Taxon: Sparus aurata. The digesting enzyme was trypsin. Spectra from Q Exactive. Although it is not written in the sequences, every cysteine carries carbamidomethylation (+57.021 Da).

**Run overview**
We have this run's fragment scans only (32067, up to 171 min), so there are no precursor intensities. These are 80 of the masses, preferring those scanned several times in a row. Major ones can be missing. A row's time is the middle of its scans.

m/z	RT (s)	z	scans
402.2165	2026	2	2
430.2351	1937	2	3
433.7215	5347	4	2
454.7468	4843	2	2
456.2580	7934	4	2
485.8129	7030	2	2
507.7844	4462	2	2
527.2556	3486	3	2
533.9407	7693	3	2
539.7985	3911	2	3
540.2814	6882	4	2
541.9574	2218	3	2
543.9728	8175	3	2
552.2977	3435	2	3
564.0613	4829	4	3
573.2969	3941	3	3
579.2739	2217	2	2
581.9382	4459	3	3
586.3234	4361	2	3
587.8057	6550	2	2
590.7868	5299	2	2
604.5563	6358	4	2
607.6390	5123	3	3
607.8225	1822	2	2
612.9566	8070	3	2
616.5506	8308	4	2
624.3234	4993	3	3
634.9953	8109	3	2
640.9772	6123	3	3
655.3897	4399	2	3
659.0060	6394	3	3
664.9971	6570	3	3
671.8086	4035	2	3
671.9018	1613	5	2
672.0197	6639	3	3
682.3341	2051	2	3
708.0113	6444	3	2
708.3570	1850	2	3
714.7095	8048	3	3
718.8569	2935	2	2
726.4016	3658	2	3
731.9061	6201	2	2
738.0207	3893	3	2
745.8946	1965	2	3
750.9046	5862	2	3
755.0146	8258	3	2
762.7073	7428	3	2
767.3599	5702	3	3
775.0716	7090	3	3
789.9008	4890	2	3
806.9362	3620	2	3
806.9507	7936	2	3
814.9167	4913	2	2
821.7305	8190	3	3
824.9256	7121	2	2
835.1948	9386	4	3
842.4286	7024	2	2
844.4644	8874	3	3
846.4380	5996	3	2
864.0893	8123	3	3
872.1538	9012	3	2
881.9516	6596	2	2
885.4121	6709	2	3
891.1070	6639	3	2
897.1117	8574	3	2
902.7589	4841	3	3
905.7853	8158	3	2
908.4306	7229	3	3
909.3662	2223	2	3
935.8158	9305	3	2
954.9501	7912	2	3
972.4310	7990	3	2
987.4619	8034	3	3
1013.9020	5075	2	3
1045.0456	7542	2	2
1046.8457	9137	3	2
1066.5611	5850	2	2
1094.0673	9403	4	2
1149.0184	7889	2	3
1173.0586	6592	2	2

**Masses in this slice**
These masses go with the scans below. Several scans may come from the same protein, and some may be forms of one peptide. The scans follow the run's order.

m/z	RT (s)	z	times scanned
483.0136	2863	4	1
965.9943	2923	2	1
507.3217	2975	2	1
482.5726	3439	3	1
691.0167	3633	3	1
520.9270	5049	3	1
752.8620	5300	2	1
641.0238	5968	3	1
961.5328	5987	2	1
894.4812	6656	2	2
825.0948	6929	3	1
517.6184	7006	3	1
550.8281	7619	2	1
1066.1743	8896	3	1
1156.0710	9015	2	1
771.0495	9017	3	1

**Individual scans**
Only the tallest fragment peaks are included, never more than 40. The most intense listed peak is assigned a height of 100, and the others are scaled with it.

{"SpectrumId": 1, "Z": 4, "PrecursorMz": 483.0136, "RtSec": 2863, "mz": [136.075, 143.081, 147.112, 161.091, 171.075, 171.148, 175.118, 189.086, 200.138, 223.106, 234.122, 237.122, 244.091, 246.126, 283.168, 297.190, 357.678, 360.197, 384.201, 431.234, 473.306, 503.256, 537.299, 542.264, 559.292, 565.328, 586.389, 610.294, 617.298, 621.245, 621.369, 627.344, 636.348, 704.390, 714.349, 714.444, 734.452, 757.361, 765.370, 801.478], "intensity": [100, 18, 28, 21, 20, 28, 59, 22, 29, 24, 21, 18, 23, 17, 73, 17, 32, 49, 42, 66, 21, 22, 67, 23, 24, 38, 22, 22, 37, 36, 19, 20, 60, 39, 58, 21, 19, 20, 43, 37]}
Candidates, best first:
1) STENLLPTPAKPDHRPR, 0.90
From: SH3 domain containing 21 (sh3d21, A0A671XET6)
Explained peaks: 161.091 = a2, 171.075 = b2-H2O, 175.118 = y1, 189.086 = b2, 283.168 = y4 2+, 297.190 = int PAK, 537.299 = y9 2+, 565.328 = y4, 627.344 = y11-H2O 2+, 636.348 = y11 2+
Likely interfering peptide: VFHPEFEQAGQR, charge 3, m/z 482.24; its peaks: 360.197 = y3, 384.201 = b3, 431.234 = y4, 559.292 = y5, 610.294 = b5, 757.361 = b6

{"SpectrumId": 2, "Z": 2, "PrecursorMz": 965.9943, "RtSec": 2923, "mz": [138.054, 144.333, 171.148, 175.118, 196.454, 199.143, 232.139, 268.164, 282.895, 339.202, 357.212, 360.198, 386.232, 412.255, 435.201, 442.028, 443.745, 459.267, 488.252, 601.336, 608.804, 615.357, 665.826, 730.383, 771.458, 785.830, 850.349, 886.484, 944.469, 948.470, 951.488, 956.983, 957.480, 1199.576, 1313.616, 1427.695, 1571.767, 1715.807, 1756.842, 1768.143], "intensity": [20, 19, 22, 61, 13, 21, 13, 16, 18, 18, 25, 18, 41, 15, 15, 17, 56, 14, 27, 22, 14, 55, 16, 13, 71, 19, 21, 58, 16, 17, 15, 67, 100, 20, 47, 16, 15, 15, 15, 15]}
Candidates, best first:
1) VVSAMINSQDDRGVVQGR, 0.99
From: Protein-glutamine gamma-glutamyltransferase 2 (A0A671URP0)
Explained peaks: 171.148 = a2, 175.118 = y1, 199.143 = b2, 232.139 = y2, 268.164 = b3-H2O, 339.202 = b4-H2O, 357.212 = b4, 360.198 = y3, 459.267 = y4, 488.252 = b5, 601.336 = b6, 608.804 = y11 2+, 615.357 = y6, 665.826 = y12 2+, 771.458 = y7, 886.484 = y8, 956.983 = prec-H2O 2+, 957.480 = prec-NH3 2+, 1199.576 = y11-NH3, 1313.616 = y12-NH3, 1571.767 = b15, 1715.807 = y16-NH3, 1756.842 = b17

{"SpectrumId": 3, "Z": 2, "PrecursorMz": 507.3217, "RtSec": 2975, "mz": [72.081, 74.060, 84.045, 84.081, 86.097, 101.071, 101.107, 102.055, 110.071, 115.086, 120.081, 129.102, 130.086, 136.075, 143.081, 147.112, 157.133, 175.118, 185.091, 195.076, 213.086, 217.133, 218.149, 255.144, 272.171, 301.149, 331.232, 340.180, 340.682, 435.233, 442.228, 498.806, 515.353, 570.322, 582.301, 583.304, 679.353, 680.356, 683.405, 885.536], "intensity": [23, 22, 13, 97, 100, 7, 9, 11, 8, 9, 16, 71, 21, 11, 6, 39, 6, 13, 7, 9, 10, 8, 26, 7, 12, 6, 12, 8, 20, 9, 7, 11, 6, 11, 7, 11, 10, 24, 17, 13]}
Candidates, best first:
1) KGDVVAILAK, 0.99
From: SH3 domain containing 21 (sh3d21, A0A671XET6)
Explained peaks: 72.081 = immonium V, 84.081 = immonium K-NH3, 86.097 = immonium L/I, 101.107 = a1, 129.102 = y1-H2O, 130.086 = y1-NH3, 147.112 = y1, 218.149 = y2, 301.149 = b3, 331.232 = y3, 498.806 = prec-NH3 2+, 515.353 = y5, 570.322 = b6, 683.405 = b7, 885.536 = y9

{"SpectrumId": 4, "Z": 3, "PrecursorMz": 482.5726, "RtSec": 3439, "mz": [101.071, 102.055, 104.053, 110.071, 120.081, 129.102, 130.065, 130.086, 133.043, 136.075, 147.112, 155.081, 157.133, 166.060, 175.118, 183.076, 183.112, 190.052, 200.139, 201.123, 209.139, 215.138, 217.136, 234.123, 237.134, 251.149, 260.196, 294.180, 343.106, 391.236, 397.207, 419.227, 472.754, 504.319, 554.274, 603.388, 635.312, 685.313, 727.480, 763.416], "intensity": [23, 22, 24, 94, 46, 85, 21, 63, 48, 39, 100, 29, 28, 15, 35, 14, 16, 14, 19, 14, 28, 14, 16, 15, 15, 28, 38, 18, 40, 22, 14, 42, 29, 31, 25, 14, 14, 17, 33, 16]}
Candidates, best first:
1) LHCWTLTHYSK, 0.90
From: glycogenin glucosyltransferase (GYG1, A0A671XNK9)
Explained peaks: 110.071 = immonium H, 129.102 = y1-H2O, 130.086 = y1-NH3, 133.043 = immonium C(cam), 136.075 = immonium Y, 147.112 = y1, 251.149 = b2, 397.207 = y3, 635.312 = y5
Likely interfering peptide: QACVLMIK, charge 2, m/z 481.76; its peaks: 260.196 = y2, 391.236 = y3, 504.319 = y4, 603.388 = y5, 763.416 = y6

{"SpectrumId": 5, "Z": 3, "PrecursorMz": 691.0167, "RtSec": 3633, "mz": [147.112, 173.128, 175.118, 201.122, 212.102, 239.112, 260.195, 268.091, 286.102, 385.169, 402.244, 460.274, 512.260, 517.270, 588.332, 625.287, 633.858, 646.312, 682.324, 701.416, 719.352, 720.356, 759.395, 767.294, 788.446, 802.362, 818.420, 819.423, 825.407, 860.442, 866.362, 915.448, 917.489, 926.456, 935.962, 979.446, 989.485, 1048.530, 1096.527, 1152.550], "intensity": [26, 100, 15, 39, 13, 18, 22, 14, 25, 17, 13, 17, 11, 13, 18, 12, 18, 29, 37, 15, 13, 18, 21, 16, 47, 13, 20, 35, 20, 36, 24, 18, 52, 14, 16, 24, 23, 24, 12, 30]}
Candidates, best first:
1) TVTHKEEPTMESLQAEIK, 0.99
From: SH3 domain containing 21 (sh3d21, A0A671XET6)
Explained peaks: 147.112 = y1, 173.128 = a2, 201.122 = b2, 239.112 = int TH, 260.195 = y2, 460.274 = y4, 512.260 = b9 2+, 588.332 = y5, 701.416 = y6, 788.446 = y7, 825.407 = b7, 917.489 = y8, 935.962 = y16 2+, 1048.530 = y9

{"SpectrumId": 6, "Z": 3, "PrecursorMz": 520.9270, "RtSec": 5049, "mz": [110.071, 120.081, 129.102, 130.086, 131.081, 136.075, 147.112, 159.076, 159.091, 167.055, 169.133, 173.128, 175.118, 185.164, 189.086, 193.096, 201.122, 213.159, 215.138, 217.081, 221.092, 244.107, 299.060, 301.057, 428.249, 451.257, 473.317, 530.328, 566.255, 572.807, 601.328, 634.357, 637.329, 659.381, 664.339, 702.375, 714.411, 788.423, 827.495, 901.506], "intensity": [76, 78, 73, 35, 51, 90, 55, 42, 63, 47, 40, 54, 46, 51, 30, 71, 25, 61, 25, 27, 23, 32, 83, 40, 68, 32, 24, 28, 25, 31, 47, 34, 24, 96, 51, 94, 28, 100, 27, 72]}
Candidates, best first:
1) ASEEGWLEGELRGK, 0.99
From: SH3 domain containing 21 (sh3d21, A0A671XET6)
Explained peaks: 129.102 = y1-H2O, 130.086 = y1-NH3, 131.081 = a2, 147.112 = y1, 159.076 = b2, 159.091 = immonium W, 451.257 = y8 2+, 473.317 = y4, 572.807 = y10 2+, 637.329 = y11 2+, 659.381 = y6, 788.423 = y7, 901.506 = y8

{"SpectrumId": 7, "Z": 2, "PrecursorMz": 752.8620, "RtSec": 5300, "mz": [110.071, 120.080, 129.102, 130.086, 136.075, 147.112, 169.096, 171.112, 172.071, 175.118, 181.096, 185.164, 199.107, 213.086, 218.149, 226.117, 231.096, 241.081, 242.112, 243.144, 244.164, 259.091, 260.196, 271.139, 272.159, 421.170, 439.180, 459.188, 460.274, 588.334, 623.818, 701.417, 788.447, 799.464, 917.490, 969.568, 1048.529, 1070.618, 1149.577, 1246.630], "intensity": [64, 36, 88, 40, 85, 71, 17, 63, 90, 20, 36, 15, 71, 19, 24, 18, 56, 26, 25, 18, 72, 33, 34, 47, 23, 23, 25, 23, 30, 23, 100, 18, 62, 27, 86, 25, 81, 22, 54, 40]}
Against scan 5, this peptide measures about 566.32 Da lighter. Shared peaks include that scan's y1, y2, y4, y5, y6, y7, y8 and y9. Moved by the same mass: that scan's b7 to 259.091 (b2 here).
Candidates, best first:
1) EEPTMESLQAEIK, 0.99
From: SH3 domain containing 21 (sh3d21, A0A671XET6)
Explained peaks: 129.102 = y1-H2O, 130.086 = y1-NH3, 147.112 = y1, 171.112 = int PT-CO, 181.096 = int PT-H2O, 199.107 = int PT, 231.096 = a2, 241.081 = b2-H2O, 259.091 = b2, 260.196 = y2, 439.180 = b4-H2O, 459.188 = int EPTM, 460.274 = y4, 588.334 = y5, 623.818 = y11 2+, 701.417 = y6, 788.447 = y7, 917.490 = y8, 1048.529 = y9, 1149.577 = y10, 1246.630 = y11
Likely interfering peptide: GNVYTGISQIQVPK, charge 2, m/z 752.41; its peaks: 172.071 = b2, 244.164 = y2, 271.139 = b3, 799.464 = y7, 969.568 = y9, 1070.618 = y10

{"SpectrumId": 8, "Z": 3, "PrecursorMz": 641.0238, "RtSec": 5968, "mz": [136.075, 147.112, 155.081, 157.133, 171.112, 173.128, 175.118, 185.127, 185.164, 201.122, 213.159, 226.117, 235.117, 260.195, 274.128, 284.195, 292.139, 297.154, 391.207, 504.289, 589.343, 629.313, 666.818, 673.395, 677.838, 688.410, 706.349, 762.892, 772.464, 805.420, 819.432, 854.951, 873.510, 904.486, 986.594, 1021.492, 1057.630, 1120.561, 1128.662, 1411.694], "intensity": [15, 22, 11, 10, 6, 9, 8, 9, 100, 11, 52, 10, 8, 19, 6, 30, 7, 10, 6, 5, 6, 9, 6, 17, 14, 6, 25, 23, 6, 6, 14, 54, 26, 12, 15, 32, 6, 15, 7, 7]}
Candidates, best first:
1) LVALIGPHVSEACQSVLK, 0.99
From: glycogenin glucosyltransferase (GYG1, A0A671XNK9)
Explained peaks: 147.112 = y1, 157.133 = int AL-CO, 171.112 = int VA, 185.127 = int AL, 185.164 = a2, 213.159 = b2, 235.117 = int PH, 260.195 = y2, 284.195 = b3, 292.139 = int GPH, 391.207 = int GPHV, 629.313 = y11 2+, 677.838 = y12 2+, 706.349 = y13 2+, 762.892 = y14 2+, 805.420 = y7, 819.432 = y15 2+, 854.951 = y16 2+, 904.486 = y17 2+, 1021.492 = y9, 1120.561 = y10, 1411.694 = y13
Likely interfering peptide: GPAAITVSNILAR, charge 2, m/z 641.88; its peaks: 155.081 = b2, 175.118 = y1, 226.117 = b3, 297.154 = b4, 673.395 = y6, 772.464 = y7, 873.510 = y8, 986.594 = y9, 1057.630 = y10, 1128.662 = y11

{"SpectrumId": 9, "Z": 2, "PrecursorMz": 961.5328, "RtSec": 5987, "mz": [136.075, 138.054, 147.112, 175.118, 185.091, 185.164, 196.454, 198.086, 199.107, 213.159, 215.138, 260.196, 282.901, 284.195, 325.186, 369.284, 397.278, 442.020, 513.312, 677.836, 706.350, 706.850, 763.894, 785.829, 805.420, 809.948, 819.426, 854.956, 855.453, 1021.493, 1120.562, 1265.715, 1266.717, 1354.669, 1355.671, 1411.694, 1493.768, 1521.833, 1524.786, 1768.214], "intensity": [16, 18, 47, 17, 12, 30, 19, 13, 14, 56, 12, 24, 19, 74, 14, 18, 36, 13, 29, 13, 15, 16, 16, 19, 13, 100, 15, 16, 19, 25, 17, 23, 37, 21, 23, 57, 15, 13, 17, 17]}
Candidates, best first:
1) LVALIGPHVSEACQSVLK via the M+1 peak, 0.99
From: glycogenin glucosyltransferase (GYG1, A0A671XNK9)
Explained peaks: 147.112 = y1, 185.164 = a2, 213.159 = b2, 260.196 = y2, 284.195 = b3, 369.284 = a4, 397.278 = b4, 677.836 = y12 2+, 706.350 = y13 2+, 706.850 = y13 2+ M+1, 805.420 = y7, 819.426 = y15 2+, 854.956 = y16 2+, 855.453 = y16 2+ M+1, 1021.493 = y9, 1120.562 = y10, 1354.669 = y12, 1355.671 = y12 M+1, 1411.694 = y13, 1524.786 = y14

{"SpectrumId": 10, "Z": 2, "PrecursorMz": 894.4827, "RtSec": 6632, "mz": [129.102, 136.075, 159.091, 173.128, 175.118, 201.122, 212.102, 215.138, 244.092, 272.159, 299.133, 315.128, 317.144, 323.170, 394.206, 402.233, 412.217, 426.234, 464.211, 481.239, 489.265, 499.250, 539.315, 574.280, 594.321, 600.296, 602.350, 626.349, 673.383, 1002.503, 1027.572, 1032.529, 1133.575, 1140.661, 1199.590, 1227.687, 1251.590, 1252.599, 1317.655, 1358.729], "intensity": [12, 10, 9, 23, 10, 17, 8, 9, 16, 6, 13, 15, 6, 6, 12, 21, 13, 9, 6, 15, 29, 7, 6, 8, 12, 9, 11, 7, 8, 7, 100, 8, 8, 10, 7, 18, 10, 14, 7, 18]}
Candidates, best first:
1) GTASIMSIPASVAISPSAK, 0.99
From: Protein-glutamine gamma-glutamyltransferase 2 (A0A671URP0)
Explained peaks: 129.102 = y1-H2O, 201.122 = y2-NH3, 212.102 = b3-H2O, 272.159 = int ASI, 299.133 = b4-H2O, 317.144 = b4, 402.233 = y4, 412.217 = b5-H2O, 426.234 = int PASVA, 489.265 = y5, 539.315 = int PASVAI, 602.350 = y6, 673.383 = y7, 1027.572 = y11, 1140.661 = y12, 1227.687 = y13, 1358.729 = y14

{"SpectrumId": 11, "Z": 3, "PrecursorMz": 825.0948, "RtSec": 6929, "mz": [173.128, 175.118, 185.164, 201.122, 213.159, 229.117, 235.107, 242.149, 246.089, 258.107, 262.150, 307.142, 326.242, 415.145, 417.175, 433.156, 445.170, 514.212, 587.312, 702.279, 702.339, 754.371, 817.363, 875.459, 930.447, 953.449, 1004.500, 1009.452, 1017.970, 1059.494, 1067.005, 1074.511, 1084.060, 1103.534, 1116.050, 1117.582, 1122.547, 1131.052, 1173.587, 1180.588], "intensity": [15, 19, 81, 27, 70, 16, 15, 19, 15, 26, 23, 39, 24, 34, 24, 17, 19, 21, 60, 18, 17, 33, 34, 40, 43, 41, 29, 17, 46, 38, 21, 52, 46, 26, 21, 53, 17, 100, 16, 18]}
Candidates, best first:
1) LVILEGELERAEERAELSECK, 0.90
From: a variant or close relative of Tropomyosin 4b (tpm4b, A0A671YYI6)
Explained peaks: 173.128 = int LS-CO, 185.164 = a2, 201.122 = int LS, 213.159 = b2, 307.142 = y2, 326.242 = b3, 754.371 = y19 3+, 953.449 = y16 2+, 1009.452 = y17-NH3 2+, 1017.970 = y17 2+, 1074.511 = y18 2+, 1084.060 = b19 2+, 1122.547 = y19-NH3 2+, 1131.052 = y19 2+, 1180.588 = y20 2+

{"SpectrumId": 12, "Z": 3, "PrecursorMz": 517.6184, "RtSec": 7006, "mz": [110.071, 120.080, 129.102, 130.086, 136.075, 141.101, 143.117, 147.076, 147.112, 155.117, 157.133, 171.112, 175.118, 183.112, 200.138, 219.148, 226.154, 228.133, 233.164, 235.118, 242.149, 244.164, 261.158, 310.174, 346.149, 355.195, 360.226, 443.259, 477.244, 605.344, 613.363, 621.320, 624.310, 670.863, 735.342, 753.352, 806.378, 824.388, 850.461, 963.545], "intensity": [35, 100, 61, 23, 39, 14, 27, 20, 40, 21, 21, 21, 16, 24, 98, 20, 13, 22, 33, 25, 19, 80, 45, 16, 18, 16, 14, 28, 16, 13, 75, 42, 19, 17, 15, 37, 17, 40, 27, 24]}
Candidates, best first: not identified

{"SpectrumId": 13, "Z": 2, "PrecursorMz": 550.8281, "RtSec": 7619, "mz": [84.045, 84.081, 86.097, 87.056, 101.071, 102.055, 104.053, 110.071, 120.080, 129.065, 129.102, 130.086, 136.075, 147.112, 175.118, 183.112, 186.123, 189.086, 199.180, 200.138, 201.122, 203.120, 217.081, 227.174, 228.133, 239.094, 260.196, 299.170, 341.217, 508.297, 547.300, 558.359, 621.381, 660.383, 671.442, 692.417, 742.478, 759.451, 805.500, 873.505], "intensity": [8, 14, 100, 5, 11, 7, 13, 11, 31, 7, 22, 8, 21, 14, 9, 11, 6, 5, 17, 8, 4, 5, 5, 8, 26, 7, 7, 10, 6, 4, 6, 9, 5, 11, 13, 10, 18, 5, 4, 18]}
Candidates, best first:
1) AGVMALANILK, 0.99
From: RNA transcription, translation and transport factor protein (RTRAF, A0A671U7G7)
Explained peaks: 84.081 = immonium K-NH3, 86.097 = immonium L/I, 87.056 = immonium N, 101.071 = a2, 104.053 = immonium M, 129.065 = b2, 129.102 = y1-H2O, 130.086 = y1-NH3, 147.112 = y1, 199.180 = int IL-CO, 200.138 = a3, 227.174 = int IL, 228.133 = b3, 260.196 = y2, 299.170 = int LAN, 341.217 = int NIL, 558.359 = y5, 671.442 = y6, 742.478 = y7

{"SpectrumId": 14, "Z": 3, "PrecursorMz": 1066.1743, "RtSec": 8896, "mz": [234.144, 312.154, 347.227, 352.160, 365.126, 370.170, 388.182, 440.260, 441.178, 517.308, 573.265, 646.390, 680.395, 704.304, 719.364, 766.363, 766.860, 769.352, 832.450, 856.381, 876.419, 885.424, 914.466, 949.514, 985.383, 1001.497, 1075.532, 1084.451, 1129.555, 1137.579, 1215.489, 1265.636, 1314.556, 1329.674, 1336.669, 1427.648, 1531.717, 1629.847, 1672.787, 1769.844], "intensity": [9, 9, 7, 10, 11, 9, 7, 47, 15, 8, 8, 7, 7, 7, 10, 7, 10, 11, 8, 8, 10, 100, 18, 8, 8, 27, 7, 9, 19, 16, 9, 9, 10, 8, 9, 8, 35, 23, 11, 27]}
Candidates, best first:
1) CGFFPDNFVMVIPPMDSLQSGTTSQPPAR, 0.90
From: SH3 domain containing 21 (sh3d21, A0A671XET6)
Explained peaks: 365.126 = b3, 440.260 = y4, 441.178 = int PPMD, 573.265 = int PDNFV, 704.304 = int PDNFVM, 876.419 = y17-H2O 2+, 885.424 = y17 2+, 914.466 = y9, 985.383 = b8, 1001.497 = y10, 1084.451 = b9, 1129.555 = y11, 1215.489 = b10, 1314.556 = b11, 1329.674 = y13, 1427.648 = b12, 1672.787 = y16, 1769.844 = y17

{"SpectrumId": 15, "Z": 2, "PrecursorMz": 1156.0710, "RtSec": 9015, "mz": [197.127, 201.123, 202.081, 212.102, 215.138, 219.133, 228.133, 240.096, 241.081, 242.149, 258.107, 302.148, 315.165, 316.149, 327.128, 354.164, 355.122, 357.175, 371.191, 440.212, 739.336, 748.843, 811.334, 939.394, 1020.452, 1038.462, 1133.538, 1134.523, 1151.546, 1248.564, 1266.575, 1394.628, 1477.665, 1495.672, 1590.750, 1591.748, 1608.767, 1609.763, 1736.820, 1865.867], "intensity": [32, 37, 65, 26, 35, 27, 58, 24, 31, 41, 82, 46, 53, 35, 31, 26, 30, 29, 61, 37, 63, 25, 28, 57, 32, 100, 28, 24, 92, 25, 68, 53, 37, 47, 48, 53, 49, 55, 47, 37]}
Candidates, best first:
1) EENLGMHQVLDQTLQELNSL, 0.99
From: a variant or close relative of Tropomyosin 4b (tpm4b, A0A671YYI6)
Explained peaks: 197.127 = int TL-H2O, 201.123 = y2-H2O, 202.081 = int NS, 215.138 = int TL, 219.133 = y2, 228.133 = int NL, 240.096 = int QE-H2O, 241.081 = b2-H2O, 242.149 = int LQ, 258.107 = int QE, 315.165 = y3-H2O, 316.149 = y3-NH3, 355.122 = b3-H2O, 357.175 = int ENL, 371.191 = int LQE, 739.336 = b13-H2O 2+, 811.334 = b7, 939.394 = b8, 1020.452 = b9-H2O, 1038.462 = b9, 1133.538 = b10-H2O, 1134.523 = b10-NH3, 1151.546 = b10, 1248.564 = b11-H2O, 1266.575 = b11, 1394.628 = b12, 1477.665 = b13-H2O, 1495.672 = b13, 1590.750 = b14-H2O, 1591.748 = b14-NH3, 1608.767 = b14, 1609.763 = b14 M+1, 1736.820 = b15, 1865.867 = b16

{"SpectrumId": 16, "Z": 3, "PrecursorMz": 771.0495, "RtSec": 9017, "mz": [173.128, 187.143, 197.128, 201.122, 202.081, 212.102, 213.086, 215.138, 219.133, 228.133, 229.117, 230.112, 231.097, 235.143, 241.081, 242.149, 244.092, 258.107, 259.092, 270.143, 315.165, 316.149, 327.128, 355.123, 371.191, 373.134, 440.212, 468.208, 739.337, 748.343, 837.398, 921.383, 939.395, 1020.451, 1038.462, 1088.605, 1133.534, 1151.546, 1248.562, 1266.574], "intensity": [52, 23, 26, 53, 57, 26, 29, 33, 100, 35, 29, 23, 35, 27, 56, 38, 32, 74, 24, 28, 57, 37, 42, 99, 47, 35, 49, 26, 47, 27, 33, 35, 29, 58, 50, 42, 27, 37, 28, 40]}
Same neutral mass as scan 15, at another charge and at about the same time. Recurring here: scan 15's b8, b9, b10, b11 and y2.
Candidates, best first:
1) EENLGMHQVLDQTLQELNSL, 0.90
From: a variant or close relative of Tropomyosin 4b (tpm4b, A0A671YYI6)
Explained peaks: 187.143 = int TL-CO, 197.128 = int TL-H2O, 201.122 = y2-H2O, 202.081 = int NS, 212.102 = int QT-H2O, 215.138 = int TL, 219.133 = y2, 228.133 = int NL, 229.117 = int LD, 230.112 = int QT, 231.097 = a2, 241.081 = b2-H2O, 242.149 = int LQ, 244.092 = int EN, 258.107 = int QE, 259.092 = b2, 315.165 = y3-H2O, 316.149 = y3-NH3, 355.123 = b3-H2O, 371.191 = int LQE, 373.134 = b3, 468.208 = b4-H2O, 739.337 = b13-H2O 2+, 748.343 = b13 2+, 921.383 = b8-H2O, 939.395 = b8, 1020.451 = b9-H2O, 1038.462 = b9, 1133.534 = b10-H2O, 1151.546 = b10, 1248.562 = b11-H2O, 1266.574 = b11

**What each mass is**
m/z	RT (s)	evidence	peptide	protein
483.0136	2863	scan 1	STENLLPTPAKPDHRPR	sh3d21
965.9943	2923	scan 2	VVSAMINSQDDRGVVQGR	Protein-glutamine gamma-glutamyltransferase 2 (A0A671URP0)
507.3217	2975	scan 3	KGDVVAILAK	sh3d21
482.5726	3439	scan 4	LHCWTLTHYSK	GYG1
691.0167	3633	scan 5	TVTHKEEPTMESLQAEIK	sh3d21
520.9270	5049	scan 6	ASEEGWLEGELRGK	sh3d21
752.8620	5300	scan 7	EEPTMESLQAEIK	sh3d21
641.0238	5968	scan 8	LVALIGPHVSEACQSVLK	GYG1
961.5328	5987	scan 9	LVALIGPHVSEACQSVLK via the M+1 peak	GYG1
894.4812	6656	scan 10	GTASIMSIPASVAISPSAK	Protein-glutamine gamma-glutamyltransferase 2 (A0A671URP0)
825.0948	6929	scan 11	LVILEGELERAEERAELSECK	a variant or close relative of tpm4b
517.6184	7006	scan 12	unassigned	-
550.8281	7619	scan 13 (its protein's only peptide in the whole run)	AGVMALANILK	RTRAF (rests on one peptide)
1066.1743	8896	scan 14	CGFFPDNFVMVIPPMDSLQSGTTSQPPAR	sh3d21
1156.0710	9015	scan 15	EENLGMHQVLDQTLQELNSL	a variant or close relative of tpm4b
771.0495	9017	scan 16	EENLGMHQVLDQTLQELNSL	a variant or close relative of tpm4b

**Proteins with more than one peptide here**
- Scans 1, 3, 5, 6, 7 and 14: 6 peptides of SH3 domain containing 21 (sh3d21, A0A671XET6). These scans cover residues 31-44, 197-206, 222-250, 398-414 and 432-449 of its 494 residues.
- Scans 2 and 10: 2 peptides of Protein-glutamine gamma-glutamyltransferase 2 (A0A671URP0). These scans cover residues 73-91 and 228-245 of its 460 residues.
- Scans 4, 8 and 9: 2 peptides of glycogenin glucosyltransferase (GYG1, A0A671XNK9). These scans cover residues 35-52 and 87-97 of its 345 residues.
- Scans 11, 15 and 16: 2 peptides of Tropomyosin 4b (tpm4b, A0A671YYI6) or of its close relatives.